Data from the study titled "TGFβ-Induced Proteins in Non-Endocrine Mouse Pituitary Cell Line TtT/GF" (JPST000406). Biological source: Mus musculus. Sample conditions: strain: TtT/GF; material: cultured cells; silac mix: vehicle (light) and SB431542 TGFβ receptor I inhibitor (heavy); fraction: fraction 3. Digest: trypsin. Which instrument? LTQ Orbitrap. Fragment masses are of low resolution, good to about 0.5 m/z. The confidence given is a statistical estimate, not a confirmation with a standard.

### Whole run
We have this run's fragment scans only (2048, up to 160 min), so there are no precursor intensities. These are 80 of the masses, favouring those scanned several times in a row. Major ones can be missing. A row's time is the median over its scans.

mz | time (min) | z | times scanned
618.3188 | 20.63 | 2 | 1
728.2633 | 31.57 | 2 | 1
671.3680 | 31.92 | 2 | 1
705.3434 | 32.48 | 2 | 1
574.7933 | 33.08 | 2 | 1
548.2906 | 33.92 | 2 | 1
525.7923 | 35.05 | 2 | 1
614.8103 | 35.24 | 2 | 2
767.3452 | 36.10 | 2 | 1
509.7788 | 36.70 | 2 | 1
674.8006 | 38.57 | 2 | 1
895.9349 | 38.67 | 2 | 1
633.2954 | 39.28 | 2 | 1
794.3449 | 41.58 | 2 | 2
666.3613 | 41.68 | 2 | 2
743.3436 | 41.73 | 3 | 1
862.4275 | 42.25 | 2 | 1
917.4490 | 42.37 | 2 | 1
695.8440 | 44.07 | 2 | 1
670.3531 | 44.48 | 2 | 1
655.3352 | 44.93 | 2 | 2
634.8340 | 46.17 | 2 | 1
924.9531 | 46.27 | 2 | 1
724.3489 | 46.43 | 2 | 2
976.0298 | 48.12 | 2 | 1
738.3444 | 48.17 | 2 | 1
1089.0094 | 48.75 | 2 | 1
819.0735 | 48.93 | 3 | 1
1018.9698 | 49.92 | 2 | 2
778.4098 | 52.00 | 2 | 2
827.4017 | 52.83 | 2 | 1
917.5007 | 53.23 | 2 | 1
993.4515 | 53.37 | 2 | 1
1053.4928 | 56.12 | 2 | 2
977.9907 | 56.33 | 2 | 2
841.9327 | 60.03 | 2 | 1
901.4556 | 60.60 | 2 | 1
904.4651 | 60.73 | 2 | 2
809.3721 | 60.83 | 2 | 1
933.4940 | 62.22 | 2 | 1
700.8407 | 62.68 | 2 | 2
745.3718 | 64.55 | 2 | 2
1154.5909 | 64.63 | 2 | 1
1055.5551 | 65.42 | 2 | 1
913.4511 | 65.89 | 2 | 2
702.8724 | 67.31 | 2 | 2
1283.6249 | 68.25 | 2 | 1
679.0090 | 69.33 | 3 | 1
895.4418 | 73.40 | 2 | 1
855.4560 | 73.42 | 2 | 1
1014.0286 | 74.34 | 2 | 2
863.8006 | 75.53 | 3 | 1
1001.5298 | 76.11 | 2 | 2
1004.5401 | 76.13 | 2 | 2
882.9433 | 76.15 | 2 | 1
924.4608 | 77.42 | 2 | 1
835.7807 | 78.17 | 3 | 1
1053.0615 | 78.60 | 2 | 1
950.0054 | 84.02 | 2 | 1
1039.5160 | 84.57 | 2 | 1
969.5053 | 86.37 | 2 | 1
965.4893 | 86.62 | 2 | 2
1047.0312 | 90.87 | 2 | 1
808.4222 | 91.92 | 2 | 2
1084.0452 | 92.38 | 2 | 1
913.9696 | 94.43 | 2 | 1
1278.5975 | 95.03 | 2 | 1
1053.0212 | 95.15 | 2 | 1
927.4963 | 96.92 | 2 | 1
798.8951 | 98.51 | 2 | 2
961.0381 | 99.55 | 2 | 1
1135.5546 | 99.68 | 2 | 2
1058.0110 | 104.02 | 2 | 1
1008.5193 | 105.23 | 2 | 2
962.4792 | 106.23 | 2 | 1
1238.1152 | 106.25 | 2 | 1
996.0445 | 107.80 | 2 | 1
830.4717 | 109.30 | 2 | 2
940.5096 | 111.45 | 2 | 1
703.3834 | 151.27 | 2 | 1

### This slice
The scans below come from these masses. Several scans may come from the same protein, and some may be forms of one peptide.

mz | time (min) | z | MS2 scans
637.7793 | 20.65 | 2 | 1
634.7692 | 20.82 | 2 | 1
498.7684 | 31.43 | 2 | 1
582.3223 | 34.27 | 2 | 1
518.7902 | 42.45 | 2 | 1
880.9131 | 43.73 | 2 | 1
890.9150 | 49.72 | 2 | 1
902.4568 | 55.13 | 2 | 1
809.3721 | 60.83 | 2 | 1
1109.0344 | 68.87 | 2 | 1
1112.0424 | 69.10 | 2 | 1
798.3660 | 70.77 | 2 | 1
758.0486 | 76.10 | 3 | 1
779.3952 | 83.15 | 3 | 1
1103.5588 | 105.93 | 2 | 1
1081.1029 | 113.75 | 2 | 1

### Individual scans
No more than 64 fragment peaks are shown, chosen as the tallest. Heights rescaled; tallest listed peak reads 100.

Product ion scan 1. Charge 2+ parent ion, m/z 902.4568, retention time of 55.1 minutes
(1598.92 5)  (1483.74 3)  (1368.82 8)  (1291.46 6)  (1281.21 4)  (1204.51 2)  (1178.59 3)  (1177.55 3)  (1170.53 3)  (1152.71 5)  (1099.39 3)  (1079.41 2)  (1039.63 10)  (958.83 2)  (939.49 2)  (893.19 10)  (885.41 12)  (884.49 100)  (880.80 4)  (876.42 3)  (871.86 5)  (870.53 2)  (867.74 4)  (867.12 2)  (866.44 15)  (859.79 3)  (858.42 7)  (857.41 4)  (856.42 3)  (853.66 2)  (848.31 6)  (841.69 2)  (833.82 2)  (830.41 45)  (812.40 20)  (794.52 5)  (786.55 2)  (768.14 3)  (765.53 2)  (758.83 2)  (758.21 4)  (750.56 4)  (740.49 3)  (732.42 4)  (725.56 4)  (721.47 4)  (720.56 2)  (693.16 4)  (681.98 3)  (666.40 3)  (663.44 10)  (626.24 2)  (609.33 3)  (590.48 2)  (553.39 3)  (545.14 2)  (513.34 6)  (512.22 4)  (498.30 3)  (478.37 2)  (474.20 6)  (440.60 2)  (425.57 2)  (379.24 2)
Top candidate: AK(+6)DDSELEGQVISC(cam)LK(+6) - 90%
Explained peaks: 513.34 is y4+, 609.33 is y5-NH3+, 725.56 is y6+, 765.53 is b7+, 853.66 is y7+, 866.44 is a8+, 867.12 is y15++, 876.42 is b8-H2O+, 893.19 is precursor-H2O++, 1039.63 is y9+, 1152.71 is y10+, 1178.59 is b11+, 1368.82 is y12+, 1483.74 is y13+, 1598.92 is y14+

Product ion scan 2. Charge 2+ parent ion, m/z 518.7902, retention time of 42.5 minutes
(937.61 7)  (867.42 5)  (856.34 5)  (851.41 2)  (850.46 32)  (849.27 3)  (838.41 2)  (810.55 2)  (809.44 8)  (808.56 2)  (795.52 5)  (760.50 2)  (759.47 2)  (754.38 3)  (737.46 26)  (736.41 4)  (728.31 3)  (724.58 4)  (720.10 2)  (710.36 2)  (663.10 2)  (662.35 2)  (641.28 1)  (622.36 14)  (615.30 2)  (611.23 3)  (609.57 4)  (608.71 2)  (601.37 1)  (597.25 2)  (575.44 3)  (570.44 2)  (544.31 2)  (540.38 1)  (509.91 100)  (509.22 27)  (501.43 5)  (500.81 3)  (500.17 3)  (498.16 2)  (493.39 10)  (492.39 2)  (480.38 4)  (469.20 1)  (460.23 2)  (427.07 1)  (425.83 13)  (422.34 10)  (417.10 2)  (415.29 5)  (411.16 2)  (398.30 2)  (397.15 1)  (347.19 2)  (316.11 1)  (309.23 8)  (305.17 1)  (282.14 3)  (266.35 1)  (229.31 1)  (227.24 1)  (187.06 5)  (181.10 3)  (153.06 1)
Top candidate: VSLDEALQR(+6) - 99%
Explained peaks: 181.10 is y1+, 187.06 is b2+, 282.14 is b3-H2O+, 309.23 is y2+, 415.29 is b4+, 422.34 is y3+, 425.83 is y7++, 493.39 is y4+, 509.91 is precursor-H2O++, 597.25 is b6-H2O+, 615.30 is b6+, 622.36 is y5+, 710.36 is b7-H2O+, 728.31 is b7+, 737.46 is y6+, 850.46 is y7+, 851.41 is y7+ isotope, 856.34 is b8+, 937.61 is y8+

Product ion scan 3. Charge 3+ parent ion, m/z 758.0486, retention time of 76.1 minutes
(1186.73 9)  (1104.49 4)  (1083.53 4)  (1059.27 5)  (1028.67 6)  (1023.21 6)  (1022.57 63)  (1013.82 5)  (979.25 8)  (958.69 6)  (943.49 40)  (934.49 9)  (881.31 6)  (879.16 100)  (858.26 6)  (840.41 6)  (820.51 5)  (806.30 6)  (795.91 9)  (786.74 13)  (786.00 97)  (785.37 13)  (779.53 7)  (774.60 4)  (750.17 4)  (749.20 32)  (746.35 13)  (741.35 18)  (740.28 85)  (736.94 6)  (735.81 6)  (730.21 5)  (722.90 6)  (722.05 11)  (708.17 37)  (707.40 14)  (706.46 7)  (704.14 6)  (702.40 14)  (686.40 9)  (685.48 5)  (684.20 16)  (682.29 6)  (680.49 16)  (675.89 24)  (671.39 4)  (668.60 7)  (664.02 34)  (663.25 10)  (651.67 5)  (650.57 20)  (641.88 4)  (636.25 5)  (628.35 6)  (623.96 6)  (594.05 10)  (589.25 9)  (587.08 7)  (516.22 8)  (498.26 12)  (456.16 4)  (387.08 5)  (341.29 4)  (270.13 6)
Top candidate: IDSAEWGVDLPSVEAQLGSHR(+6) - 90%
Explained peaks: 498.26 is b5-H2O+, 516.22 is b5+, 594.05 is y11++, 650.57 is y12++, 684.20 is b6-H2O+, 686.40 is y6-NH3+, 702.40 is b6+, 708.17 is y13++, 774.60 is y7+, 785.37 is b15++, 786.00 is y15++, 858.26 is b8+, 879.16 is y16++, 934.49 is b18++ or y17-H2O++, 943.49 is y17++, 979.25 is y18++, 1022.57 is y19++, 1186.73 is y11+

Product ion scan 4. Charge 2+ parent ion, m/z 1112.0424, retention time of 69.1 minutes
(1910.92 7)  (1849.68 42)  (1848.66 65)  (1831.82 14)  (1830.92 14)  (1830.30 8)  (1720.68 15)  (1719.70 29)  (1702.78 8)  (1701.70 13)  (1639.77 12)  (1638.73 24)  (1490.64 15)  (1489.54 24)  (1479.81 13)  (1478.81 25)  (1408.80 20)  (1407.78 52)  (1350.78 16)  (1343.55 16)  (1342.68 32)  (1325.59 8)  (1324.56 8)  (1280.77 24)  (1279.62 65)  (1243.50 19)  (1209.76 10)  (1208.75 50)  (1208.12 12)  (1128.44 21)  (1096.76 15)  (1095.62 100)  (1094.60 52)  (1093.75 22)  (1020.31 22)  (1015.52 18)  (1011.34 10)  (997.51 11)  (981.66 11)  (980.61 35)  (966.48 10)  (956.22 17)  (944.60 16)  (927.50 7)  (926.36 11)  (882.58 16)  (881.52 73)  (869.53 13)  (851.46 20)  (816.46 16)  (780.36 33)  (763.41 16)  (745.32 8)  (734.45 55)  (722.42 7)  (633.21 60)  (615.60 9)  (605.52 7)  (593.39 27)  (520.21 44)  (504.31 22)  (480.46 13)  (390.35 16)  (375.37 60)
Top candidate: ALQSGQC(cam)AGAALDVFTEEPPR(+6) - 99%
Explained peaks: 375.37 is y3+, 504.31 is y4+, 633.21 is y5+, 734.45 is y6+, 745.32 is b7+, 816.46 is b8+, 881.52 is y7+, 882.58 is y7+ isotope, 926.36 is b10-H2O+, 944.60 is b10+, 956.22 is y18++, 980.61 is y8+, 981.66 is y8+ isotope, 997.51 is b11-H2O+, 1015.52 is b11+, 1020.31 is y19++, 1095.62 is y9+, 1096.76 is y9+ isotope, 1128.44 is b12+, 1208.75 is y10+, 1209.76 is y10+ isotope, 1243.50 is b13+, 1279.62 is y11+, 1280.77 is y11+ isotope, 1324.56 is b14-H2O+, 1342.68 is b14+, 1343.55 is b14+ isotope, 1350.78 is y12+, 1407.78 is y13+, 1408.80 is y13+ isotope, 1478.81 is y14+, 1479.81 is y14+ isotope, 1489.54 is b15+, 1490.64 is b15+ isotope, 1638.73 is y15+, 1639.77 is y15+ isotope, 1701.70 is b17-H2O+, 1719.70 is b17+, 1720.68 is b17+ isotope, 1830.92 is b18-H2O+, 1848.66 is b18+, 1849.68 is b18+ isotope, 1910.92 is y18+

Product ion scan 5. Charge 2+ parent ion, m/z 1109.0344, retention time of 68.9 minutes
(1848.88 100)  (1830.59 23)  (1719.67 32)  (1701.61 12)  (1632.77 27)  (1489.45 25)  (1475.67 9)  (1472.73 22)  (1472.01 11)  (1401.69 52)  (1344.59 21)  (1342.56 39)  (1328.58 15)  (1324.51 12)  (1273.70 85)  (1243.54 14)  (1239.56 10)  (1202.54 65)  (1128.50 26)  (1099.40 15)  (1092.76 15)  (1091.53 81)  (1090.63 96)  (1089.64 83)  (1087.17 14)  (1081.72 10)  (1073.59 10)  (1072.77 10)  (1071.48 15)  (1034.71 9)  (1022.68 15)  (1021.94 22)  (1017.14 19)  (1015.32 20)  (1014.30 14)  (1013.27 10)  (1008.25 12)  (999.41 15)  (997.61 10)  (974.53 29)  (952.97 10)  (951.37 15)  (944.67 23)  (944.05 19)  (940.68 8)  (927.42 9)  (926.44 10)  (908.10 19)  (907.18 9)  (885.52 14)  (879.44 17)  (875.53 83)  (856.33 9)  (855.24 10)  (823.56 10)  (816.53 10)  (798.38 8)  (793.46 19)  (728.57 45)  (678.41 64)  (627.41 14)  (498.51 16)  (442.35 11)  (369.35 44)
Against scan 4, this peptide measures about 6.02 Da lighter. The peaks in common include scan 4's b8+, b11+, b12+, b13+, b14+, b17+ and b18+. Shifted by that mass: that scan's y3+ to 369.35, y4+ to 498.51, y5+ to 627.41, y6+ to 728.57, y7+ to 875.53.
Top candidate: ALQSGQC(cam)AGAALDVFTEEPPR - 99%
Explained peaks: 369.35 is y3+, 498.51 is y4+, 627.41 is y5+, 728.57 is y6+, 798.38 is b8-H2O+, 816.53 is b8+, 855.24 is b9-H2O+, 875.53 is y7+, 926.44 is b10-H2O+, 952.97 is y18++, 974.53 is y8+, 1015.32 is b11+, 1017.14 is y19++, 1071.48 is y9-H2O+, 1073.59 is y20++, 1089.64 is y9+, 1128.50 is b12+, 1202.54 is y10+, 1243.54 is b13+, 1273.70 is y11+, 1324.51 is b14-H2O+, 1342.56 is b14+, 1344.59 is y12+, 1401.69 is y13+, 1472.73 is y14+, 1632.77 is y15+, 1719.67 is b17+, 1848.88 is b18+

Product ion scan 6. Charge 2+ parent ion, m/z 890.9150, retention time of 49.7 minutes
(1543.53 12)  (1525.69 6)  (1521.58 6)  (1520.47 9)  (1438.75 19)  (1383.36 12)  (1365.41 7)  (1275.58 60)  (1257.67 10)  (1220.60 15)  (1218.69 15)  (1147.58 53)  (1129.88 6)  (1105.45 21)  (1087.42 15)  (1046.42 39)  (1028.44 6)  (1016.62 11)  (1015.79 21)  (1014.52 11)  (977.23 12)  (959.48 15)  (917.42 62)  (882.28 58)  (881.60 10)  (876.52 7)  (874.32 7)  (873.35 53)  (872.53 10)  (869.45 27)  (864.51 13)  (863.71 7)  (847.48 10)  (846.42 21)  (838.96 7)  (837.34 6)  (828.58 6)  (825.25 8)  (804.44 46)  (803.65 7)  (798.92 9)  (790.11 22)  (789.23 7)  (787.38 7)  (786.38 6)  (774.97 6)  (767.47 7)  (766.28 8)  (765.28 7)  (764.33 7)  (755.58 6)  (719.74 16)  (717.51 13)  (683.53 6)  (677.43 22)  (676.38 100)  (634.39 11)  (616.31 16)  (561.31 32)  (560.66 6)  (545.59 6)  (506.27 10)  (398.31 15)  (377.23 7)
Top candidate: LASAYGATELQDYC(cam)GR(+6) - 99%
Explained peaks: 398.31 is y3+, 506.27 is b5+, 561.31 is y4+, 616.31 is b7-H2O+, 634.39 is b7+, 676.38 is y5+, 677.43 is y5+ isotope, 717.51 is b8-H2O+, 719.74 is y12++, 755.58 is y13++, 786.38 is y6-H2O+, 787.38 is y6-NH3+, 790.11 is y14-H2O++, 798.92 is y14++, 804.44 is y6+, 846.42 is b9-H2O+, 847.48 is b9-H2O+ isotope, 864.51 is b9+, 882.28 is precursor-H2O++, 917.42 is y7+, 959.48 is b10-H2O+, 1028.44 is y8-H2O+, 1046.42 is y8+, 1105.45 is b11+, 1147.58 is y9+, 1218.69 is y10+, 1220.60 is b12+, 1257.67 is y11-H2O+, 1275.58 is y11+, 1438.75 is y12+, 1525.69 is b14-H2O+, 1543.53 is b14+

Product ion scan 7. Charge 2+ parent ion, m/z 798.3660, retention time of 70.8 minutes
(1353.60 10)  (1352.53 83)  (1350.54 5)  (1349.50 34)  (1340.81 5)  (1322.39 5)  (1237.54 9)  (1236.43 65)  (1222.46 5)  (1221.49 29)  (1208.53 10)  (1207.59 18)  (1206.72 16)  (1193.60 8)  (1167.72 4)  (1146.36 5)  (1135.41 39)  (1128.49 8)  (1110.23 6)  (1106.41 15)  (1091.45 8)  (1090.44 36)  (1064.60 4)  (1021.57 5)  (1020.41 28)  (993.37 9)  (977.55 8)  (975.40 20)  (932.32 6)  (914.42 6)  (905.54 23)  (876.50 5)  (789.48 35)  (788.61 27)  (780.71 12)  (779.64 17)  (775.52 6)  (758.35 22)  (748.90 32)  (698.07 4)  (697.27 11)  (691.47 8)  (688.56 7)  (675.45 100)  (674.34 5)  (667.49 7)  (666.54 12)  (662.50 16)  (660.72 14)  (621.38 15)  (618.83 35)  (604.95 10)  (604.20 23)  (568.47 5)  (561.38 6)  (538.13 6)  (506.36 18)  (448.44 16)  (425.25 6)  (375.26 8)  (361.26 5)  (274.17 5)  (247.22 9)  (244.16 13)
Top candidate: VFITDDFHDMMPK - 99%
Explained peaks: 244.16 is y2+, 247.22 is b2+, 375.26 is y3+, 506.36 is y4+, 568.47 is y9++, 604.20 is y5-NH3+, 618.83 is y10++, 621.38 is y5+, 675.45 is y11++, 691.47 is b6+, 748.90 is y12++, 758.35 is y6+, 789.48 is precursor-H2O++, 905.54 is y7+, 975.40 is b8+, 1020.41 is y8+, 1021.57 is y8+ isotope, 1090.44 is b9+, 1091.45 is b9+ isotope, 1135.41 is y9+, 1221.49 is b10+, 1222.46 is b10+ isotope, 1236.43 is y10+, 1237.54 is y10+ isotope, 1349.50 is y11+, 1350.54 is y11+ isotope, 1352.53 is b11+, 1353.60 is b11+ isotope

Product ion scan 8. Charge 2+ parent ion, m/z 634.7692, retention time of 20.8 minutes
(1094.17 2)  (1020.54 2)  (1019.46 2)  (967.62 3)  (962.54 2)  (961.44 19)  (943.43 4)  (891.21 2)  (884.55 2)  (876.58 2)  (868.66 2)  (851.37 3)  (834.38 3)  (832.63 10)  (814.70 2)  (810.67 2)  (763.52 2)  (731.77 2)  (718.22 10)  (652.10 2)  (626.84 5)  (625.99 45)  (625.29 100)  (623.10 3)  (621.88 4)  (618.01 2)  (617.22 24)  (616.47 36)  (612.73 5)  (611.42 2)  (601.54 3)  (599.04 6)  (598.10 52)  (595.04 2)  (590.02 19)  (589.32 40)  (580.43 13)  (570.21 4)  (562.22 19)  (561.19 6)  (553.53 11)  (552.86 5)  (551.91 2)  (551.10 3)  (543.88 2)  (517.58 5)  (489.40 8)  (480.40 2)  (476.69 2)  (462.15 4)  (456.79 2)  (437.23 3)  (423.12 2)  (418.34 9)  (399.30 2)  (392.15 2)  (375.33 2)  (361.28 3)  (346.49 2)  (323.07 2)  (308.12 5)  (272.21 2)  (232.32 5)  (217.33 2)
Top candidate: FC(cam)ENTQAGEGR - 99%
Explained peaks: 232.32 is y2+, 308.12 is b2+, 361.28 is y3+, 418.34 is y4+, 437.23 is b3+, 489.40 is y5+, 551.10 is b4+, 625.29 is precursor-H2O++, 718.22 is y7+, 832.63 is y8+, 834.38 is b7-NH3+, 851.37 is b7+, 943.43 is y9-H2O+, 961.44 is y9+, 962.54 is y9+ isotope, 1020.54 is b9-NH3+

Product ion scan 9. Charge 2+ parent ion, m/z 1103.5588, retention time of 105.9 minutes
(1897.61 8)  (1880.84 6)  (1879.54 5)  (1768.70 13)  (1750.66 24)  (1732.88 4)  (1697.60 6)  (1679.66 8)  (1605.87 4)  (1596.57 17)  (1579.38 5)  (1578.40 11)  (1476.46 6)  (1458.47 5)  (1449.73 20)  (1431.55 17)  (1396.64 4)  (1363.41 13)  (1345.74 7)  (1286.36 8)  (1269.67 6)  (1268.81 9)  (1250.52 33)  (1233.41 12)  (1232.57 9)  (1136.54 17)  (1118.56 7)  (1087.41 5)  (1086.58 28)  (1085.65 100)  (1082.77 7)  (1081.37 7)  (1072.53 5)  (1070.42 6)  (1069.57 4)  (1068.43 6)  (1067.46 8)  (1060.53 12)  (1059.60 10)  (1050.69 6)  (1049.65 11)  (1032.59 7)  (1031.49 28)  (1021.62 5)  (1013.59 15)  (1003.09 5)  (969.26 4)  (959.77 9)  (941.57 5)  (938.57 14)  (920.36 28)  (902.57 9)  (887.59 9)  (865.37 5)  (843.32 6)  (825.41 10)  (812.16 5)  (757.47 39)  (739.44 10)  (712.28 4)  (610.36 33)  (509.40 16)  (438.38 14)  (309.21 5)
Top candidate: TVTIWEIINSEYFTAEQR(+6) - 99%
Explained peaks: 309.21 is y2+, 438.38 is y3+, 509.40 is y4+, 610.36 is y5+, 712.28 is b6-H2O+, 757.47 is y6+, 825.41 is b7-H2O+, 843.32 is b7+, 887.59 is y14-H2O++, 902.57 is y7-H2O+, 920.36 is y7+, 938.57 is b8-H2O+, 1031.49 is y8-H2O+, 1049.65 is y8+, 1050.69 is y8+ isotope, 1070.42 is b9+, 1118.56 is y9-H2O+, 1136.54 is y9+, 1232.57 is y10-H2O+, 1233.41 is y10-NH3+, 1250.52 is y10+, 1268.81 is b11-H2O+, 1345.74 is y11-H2O+, 1363.41 is y11+, 1431.55 is b12-H2O+, 1449.73 is b12+, 1596.57 is b13+, 1605.87 is y13+, 1679.66 is b14-H2O+, 1697.60 is b14+, 1768.70 is b15+, 1880.84 is b16-NH3+

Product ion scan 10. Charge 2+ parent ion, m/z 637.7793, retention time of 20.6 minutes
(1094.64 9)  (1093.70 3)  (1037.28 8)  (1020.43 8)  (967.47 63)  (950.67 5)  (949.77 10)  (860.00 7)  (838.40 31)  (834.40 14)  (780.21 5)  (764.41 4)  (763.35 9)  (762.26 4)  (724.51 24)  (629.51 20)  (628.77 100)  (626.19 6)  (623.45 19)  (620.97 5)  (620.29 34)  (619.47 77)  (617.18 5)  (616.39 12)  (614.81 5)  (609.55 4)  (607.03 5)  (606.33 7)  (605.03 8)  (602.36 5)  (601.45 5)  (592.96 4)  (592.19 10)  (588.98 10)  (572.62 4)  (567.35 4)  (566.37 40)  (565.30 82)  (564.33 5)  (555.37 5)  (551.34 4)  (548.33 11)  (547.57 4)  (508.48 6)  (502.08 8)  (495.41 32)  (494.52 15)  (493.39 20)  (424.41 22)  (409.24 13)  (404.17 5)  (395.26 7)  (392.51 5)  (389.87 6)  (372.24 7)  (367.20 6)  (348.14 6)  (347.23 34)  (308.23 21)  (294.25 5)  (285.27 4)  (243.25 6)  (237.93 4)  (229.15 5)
Against scan 8, this peptide measures about 6.02 Da heavier. The peaks in common include scan 8's b2+ and b4+. Moved by the same mass: scan 8's y3+ to 367.20, y4+ to 424.41, y5+ to 495.41, y7+ to 724.51, y8+ to 838.40.
Top candidate: FC(cam)ENTQAGEGR(+6) - 99%
Explained peaks: 308.23 is b2+, 367.20 is y3+, 409.24 is a3+, 424.41 is y4+, 495.41 is y5+, 551.34 is b4+, 564.33 is y10++, 606.33 is y6-NH3+, 623.45 is y6+, 628.77 is precursor-H2O++, 724.51 is y7+, 763.35 is b6-NH3+, 764.41 is b6-NH3+ isotope, 834.40 is b7-NH3+, 838.40 is y8+, 967.47 is y9+, 1020.43 is b9-NH3+, 1094.64 is b10+

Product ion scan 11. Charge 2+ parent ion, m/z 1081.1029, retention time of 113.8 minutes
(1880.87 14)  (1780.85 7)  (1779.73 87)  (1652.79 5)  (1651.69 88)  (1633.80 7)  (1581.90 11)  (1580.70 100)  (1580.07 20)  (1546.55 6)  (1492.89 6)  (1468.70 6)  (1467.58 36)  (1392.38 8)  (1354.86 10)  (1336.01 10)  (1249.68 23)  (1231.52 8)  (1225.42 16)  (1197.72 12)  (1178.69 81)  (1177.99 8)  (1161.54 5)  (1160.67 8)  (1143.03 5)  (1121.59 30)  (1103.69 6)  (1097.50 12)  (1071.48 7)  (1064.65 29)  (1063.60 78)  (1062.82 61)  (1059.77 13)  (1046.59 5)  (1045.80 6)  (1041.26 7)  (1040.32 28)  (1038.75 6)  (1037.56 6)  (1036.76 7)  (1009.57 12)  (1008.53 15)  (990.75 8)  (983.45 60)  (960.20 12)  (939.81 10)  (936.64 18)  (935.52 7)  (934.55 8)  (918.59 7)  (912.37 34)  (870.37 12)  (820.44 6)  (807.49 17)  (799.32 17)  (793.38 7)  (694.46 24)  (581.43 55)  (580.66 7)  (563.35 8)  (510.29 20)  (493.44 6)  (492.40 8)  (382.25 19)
Top candidate: MADAIILAIAGGQELLAQTQK(+6) - 99%
Explained peaks: 382.25 is y3+, 510.29 is y4+, 563.35 is y5-H2O+, 581.43 is y5+, 694.46 is y6+, 799.32 is b8+, 807.49 is y7+, 912.37 is b9+, 918.59 is y8-H2O+, 936.64 is y8+, 983.45 is b10+, 1040.32 is b11+, 1041.26 is b11+ isotope, 1097.50 is b12+, 1103.69 is y10-H2O+, 1121.59 is y10+, 1160.67 is y11-H2O+, 1178.69 is y11+, 1225.42 is b13+, 1231.52 is y12-H2O+, 1249.68 is y12+, 1354.86 is b14+, 1467.58 is b15+, 1468.70 is b15+ isotope, 1580.70 is b16+, 1581.90 is b16+ isotope, 1633.80 is b17-H2O+, 1651.69 is b17+, 1652.79 is b17+ isotope, 1779.73 is b18+, 1780.85 is b18+ isotope, 1880.87 is b19+

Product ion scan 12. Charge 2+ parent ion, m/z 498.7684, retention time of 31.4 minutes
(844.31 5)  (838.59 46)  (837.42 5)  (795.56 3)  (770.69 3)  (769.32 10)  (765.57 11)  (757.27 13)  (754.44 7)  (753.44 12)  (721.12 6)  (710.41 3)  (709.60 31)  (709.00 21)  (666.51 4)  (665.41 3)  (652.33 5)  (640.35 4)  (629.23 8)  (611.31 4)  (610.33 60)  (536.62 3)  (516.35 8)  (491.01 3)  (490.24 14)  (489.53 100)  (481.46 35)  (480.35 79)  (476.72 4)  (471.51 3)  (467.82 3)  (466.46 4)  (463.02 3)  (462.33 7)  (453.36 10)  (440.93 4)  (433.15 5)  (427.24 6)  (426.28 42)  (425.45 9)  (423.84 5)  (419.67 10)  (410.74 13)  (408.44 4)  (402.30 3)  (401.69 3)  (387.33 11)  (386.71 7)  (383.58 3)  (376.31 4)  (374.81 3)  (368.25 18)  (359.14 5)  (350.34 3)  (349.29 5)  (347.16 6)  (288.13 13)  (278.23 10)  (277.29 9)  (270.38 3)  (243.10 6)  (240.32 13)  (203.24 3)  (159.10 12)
Top candidate: SAEVELQSK(+6) - 99%
Explained peaks: 159.10 is b2+, 240.32 is y2+, 288.13 is b3+, 368.25 is y3+, 387.33 is b4+, 419.67 is y7++, 489.53 is precursor-H2O++, 516.35 is b5+, 610.33 is y5+, 629.23 is b6+, 709.60 is y6+, 710.41 is y6+ isotope, 757.27 is b7+, 838.59 is y7+, 844.31 is b8+

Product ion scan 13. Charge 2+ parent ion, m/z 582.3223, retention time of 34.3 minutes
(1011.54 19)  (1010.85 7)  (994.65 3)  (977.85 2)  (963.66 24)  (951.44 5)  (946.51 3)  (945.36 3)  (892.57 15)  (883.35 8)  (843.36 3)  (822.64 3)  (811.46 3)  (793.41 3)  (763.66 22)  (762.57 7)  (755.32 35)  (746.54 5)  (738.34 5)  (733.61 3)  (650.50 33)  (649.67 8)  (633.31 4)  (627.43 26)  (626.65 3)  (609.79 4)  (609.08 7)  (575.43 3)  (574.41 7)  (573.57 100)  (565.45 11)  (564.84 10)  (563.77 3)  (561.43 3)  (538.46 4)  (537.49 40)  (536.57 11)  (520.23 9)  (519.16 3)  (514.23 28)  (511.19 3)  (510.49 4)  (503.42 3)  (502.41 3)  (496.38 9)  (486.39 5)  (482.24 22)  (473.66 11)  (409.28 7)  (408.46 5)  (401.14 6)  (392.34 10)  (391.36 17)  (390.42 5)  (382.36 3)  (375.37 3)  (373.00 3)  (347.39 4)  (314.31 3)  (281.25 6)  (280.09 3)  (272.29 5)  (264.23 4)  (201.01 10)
Top candidate: AEAELLQQQK(+6) - 99%
Explained peaks: 201.01 is b2+, 264.23 is y2-NH3+, 272.29 is b3+, 281.25 is y2+, 391.36 is y3-H2O+, 401.14 is b4+, 409.28 is y3+, 482.24 is y8++, 496.38 is b5-H2O+, 514.23 is b5+, 520.23 is y4-NH3+, 537.49 is y4+, 538.46 is y4+ isotope, 573.57 is precursor-H2O++, 627.43 is b6+, 633.31 is y5-NH3+, 650.50 is y5+, 738.34 is b7-NH3+, 746.54 is y6-NH3+, 755.32 is b7+, 763.66 is y6+, 883.35 is b8+, 892.57 is y7+, 963.66 is y8+, 994.65 is b9-NH3+, 1011.54 is b9+

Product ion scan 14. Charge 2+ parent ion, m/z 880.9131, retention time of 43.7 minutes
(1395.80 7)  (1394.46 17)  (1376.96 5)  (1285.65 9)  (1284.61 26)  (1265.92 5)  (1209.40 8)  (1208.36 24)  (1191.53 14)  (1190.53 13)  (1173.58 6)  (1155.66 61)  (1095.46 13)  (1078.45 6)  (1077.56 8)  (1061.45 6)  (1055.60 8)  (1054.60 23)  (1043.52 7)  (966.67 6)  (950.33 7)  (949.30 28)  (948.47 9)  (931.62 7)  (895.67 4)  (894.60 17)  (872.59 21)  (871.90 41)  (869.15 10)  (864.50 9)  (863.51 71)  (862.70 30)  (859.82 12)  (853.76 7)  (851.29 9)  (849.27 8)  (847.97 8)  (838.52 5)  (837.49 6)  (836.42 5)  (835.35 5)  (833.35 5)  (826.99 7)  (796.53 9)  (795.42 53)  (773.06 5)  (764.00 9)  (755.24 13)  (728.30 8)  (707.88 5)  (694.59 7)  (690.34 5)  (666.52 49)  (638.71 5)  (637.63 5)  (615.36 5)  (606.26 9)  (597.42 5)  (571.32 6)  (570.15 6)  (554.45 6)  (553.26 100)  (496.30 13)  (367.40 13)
Top candidate: FSNQETC(cam)VEIGESVR(+6) - 99%
Explained peaks: 367.40 is y3+, 496.30 is y4+, 553.26 is y5+, 554.45 is y5+ isotope, 606.26 is b5+, 666.52 is y6+, 690.34 is b6-NH3+, 764.00 is y13++, 795.42 is y7+, 796.53 is y7+ isotope, 849.27 is b7-H2O+, 871.90 is precursor-H2O++, 894.60 is y8+, 895.67 is y8+ isotope, 948.47 is b8-H2O+, 949.30 is b8-NH3+, 950.33 is b8-NH3+ isotope, 1054.60 is y9+, 1055.60 is y9+ isotope, 1077.56 is b9-H2O+, 1095.46 is b9+, 1155.66 is y10+, 1190.53 is b10-H2O+, 1191.53 is b10-NH3+, 1208.36 is b10+, 1209.40 is b10+ isotope, 1284.61 is y11+, 1285.65 is y11+ isotope, 1394.46 is b12+, 1395.80 is y12-NH3+

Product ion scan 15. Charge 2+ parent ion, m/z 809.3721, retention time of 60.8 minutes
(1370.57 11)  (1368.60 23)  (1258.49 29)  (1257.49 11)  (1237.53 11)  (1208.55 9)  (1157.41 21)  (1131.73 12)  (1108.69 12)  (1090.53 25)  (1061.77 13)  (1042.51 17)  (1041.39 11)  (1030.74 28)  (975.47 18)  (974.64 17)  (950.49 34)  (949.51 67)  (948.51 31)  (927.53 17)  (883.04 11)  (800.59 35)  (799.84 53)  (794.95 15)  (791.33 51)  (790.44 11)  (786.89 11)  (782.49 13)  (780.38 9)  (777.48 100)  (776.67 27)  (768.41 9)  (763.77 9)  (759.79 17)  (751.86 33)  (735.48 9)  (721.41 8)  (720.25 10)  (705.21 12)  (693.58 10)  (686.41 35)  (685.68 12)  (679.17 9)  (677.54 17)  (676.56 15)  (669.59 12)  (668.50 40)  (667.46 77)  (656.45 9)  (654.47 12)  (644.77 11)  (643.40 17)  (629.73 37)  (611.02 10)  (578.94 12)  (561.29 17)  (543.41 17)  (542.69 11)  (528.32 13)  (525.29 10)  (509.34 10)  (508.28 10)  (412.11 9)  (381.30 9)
Relative to scan 7, this peptide measures about 22.01 Da heavier. The peaks in common include scan 7's b8+ and b9+. Shifted by that mass: that scan's y4+ to 528.32, y5+ to 643.40, y6+ to 780.38, y7+ to 927.53, y8+ to 1042.51.
Top candidate: VFITDDFHDM(ox)MPK(+6) - 95%; VFITDDFHDMM(ox)PK(+6) - 5%
Explained peaks (first sequence): 381.30 is y3+, 528.32 is y4+, 629.73 is y10++, 643.40 is y5+, 686.41 is y11++, 780.38 is y6+, 927.53 is y7+, 975.47 is b8+, 1042.51 is y8+, 1090.53 is b9+, 1157.41 is y9+, 1237.53 is b10+, 1258.49 is y10+, 1368.60 is b11+

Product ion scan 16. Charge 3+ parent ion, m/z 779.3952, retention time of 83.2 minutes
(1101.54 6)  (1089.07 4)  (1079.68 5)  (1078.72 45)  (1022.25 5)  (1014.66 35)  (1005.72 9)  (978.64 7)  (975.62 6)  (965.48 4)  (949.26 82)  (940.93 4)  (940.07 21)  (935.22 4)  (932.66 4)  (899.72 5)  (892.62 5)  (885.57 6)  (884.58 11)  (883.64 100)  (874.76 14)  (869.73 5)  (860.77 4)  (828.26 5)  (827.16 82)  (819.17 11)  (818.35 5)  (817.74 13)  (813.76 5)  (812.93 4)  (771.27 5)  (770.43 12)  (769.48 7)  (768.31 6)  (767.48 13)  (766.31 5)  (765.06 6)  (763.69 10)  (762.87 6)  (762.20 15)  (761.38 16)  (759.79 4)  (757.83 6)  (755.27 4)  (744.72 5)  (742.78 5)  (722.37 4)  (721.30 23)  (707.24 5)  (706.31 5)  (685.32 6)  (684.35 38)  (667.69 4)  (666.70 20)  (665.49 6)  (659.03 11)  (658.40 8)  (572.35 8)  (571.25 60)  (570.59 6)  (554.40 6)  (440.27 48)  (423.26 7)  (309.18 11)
Top candidate: IPIHNEDITYDELVLMMQR(+6) - 99%
Explained peaks: 309.18 is y2+, 440.27 is y3+, 571.25 is y4+, 572.35 is y4+ isotope, 684.35 is y5+, 685.32 is y5+ isotope, 721.30 is b12++, 827.16 is b14++, 874.76 is b15-H2O++ or b15-NH3++, 883.64 is b15++, 940.07 is b16-H2O++, 949.26 is b16++, 1005.72 is b17-H2O++, 1014.66 is b17++, 1078.72 is b18++

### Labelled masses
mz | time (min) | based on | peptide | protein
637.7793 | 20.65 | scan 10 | FC(cam)ENTQAGEGR(+6) | Glg1
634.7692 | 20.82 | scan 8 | FC(cam)ENTQAGEGR | Glg1
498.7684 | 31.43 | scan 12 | SAEVELQSK(+6) | Plec
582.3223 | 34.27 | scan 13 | AEAELLQQQK(+6) | Plec
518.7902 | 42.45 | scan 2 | VSLDEALQR(+6) | Plec
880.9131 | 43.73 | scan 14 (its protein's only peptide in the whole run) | FSNQETC(cam)VEIGESVR(+6) | Prps1 (rests on one peptide)
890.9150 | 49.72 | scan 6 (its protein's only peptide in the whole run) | LASAYGATELQDYC(cam)GR(+6) | Lgals3bp (rests on one peptide)
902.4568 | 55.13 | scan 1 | AK(+6)DDSELEGQVISC(cam)LK(+6) | Glg1
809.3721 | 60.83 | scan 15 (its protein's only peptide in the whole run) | VFITDDFHDM(ox)MPK(+6) (site uncertain) | Hsp90b1 (rests on one peptide)
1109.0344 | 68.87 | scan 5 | ALQSGQC(cam)AGAALDVFTEEPPR | Phgdh
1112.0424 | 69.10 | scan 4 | ALQSGQC(cam)AGAALDVFTEEPPR(+6) | Phgdh
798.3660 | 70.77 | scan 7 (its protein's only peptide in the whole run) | VFITDDFHDMMPK | Hsp90b1 (rests on one peptide)
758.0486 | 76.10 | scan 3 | IDSAEWGVDLPSVEAQLGSHR(+6) | Plec
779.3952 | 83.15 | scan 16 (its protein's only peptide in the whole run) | IPIHNEDITYDELVLMMQR(+6) | Tfg (rests on one peptide)
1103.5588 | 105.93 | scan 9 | TVTIWEIINSEYFTAEQR(+6) | Plec
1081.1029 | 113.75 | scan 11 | MADAIILAIAGGQELLAQTQK(+6) | Sec31a

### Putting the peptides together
- Scans 1, 8 and 10: 2 peptides of Golgi apparatus protein 1 (Glg1, Q61543). These scans cover residues 319-329 and 953-968 of its 1175 residues.
- Scans 2, 3, 9, 12 and 13: 5 peptides of Plectin (Plec, Q9QXS1). These scans cover residues 684-704, 1718-1726, 2472-2481, 3065-3082 and 4550-4558 of its 4691 residues.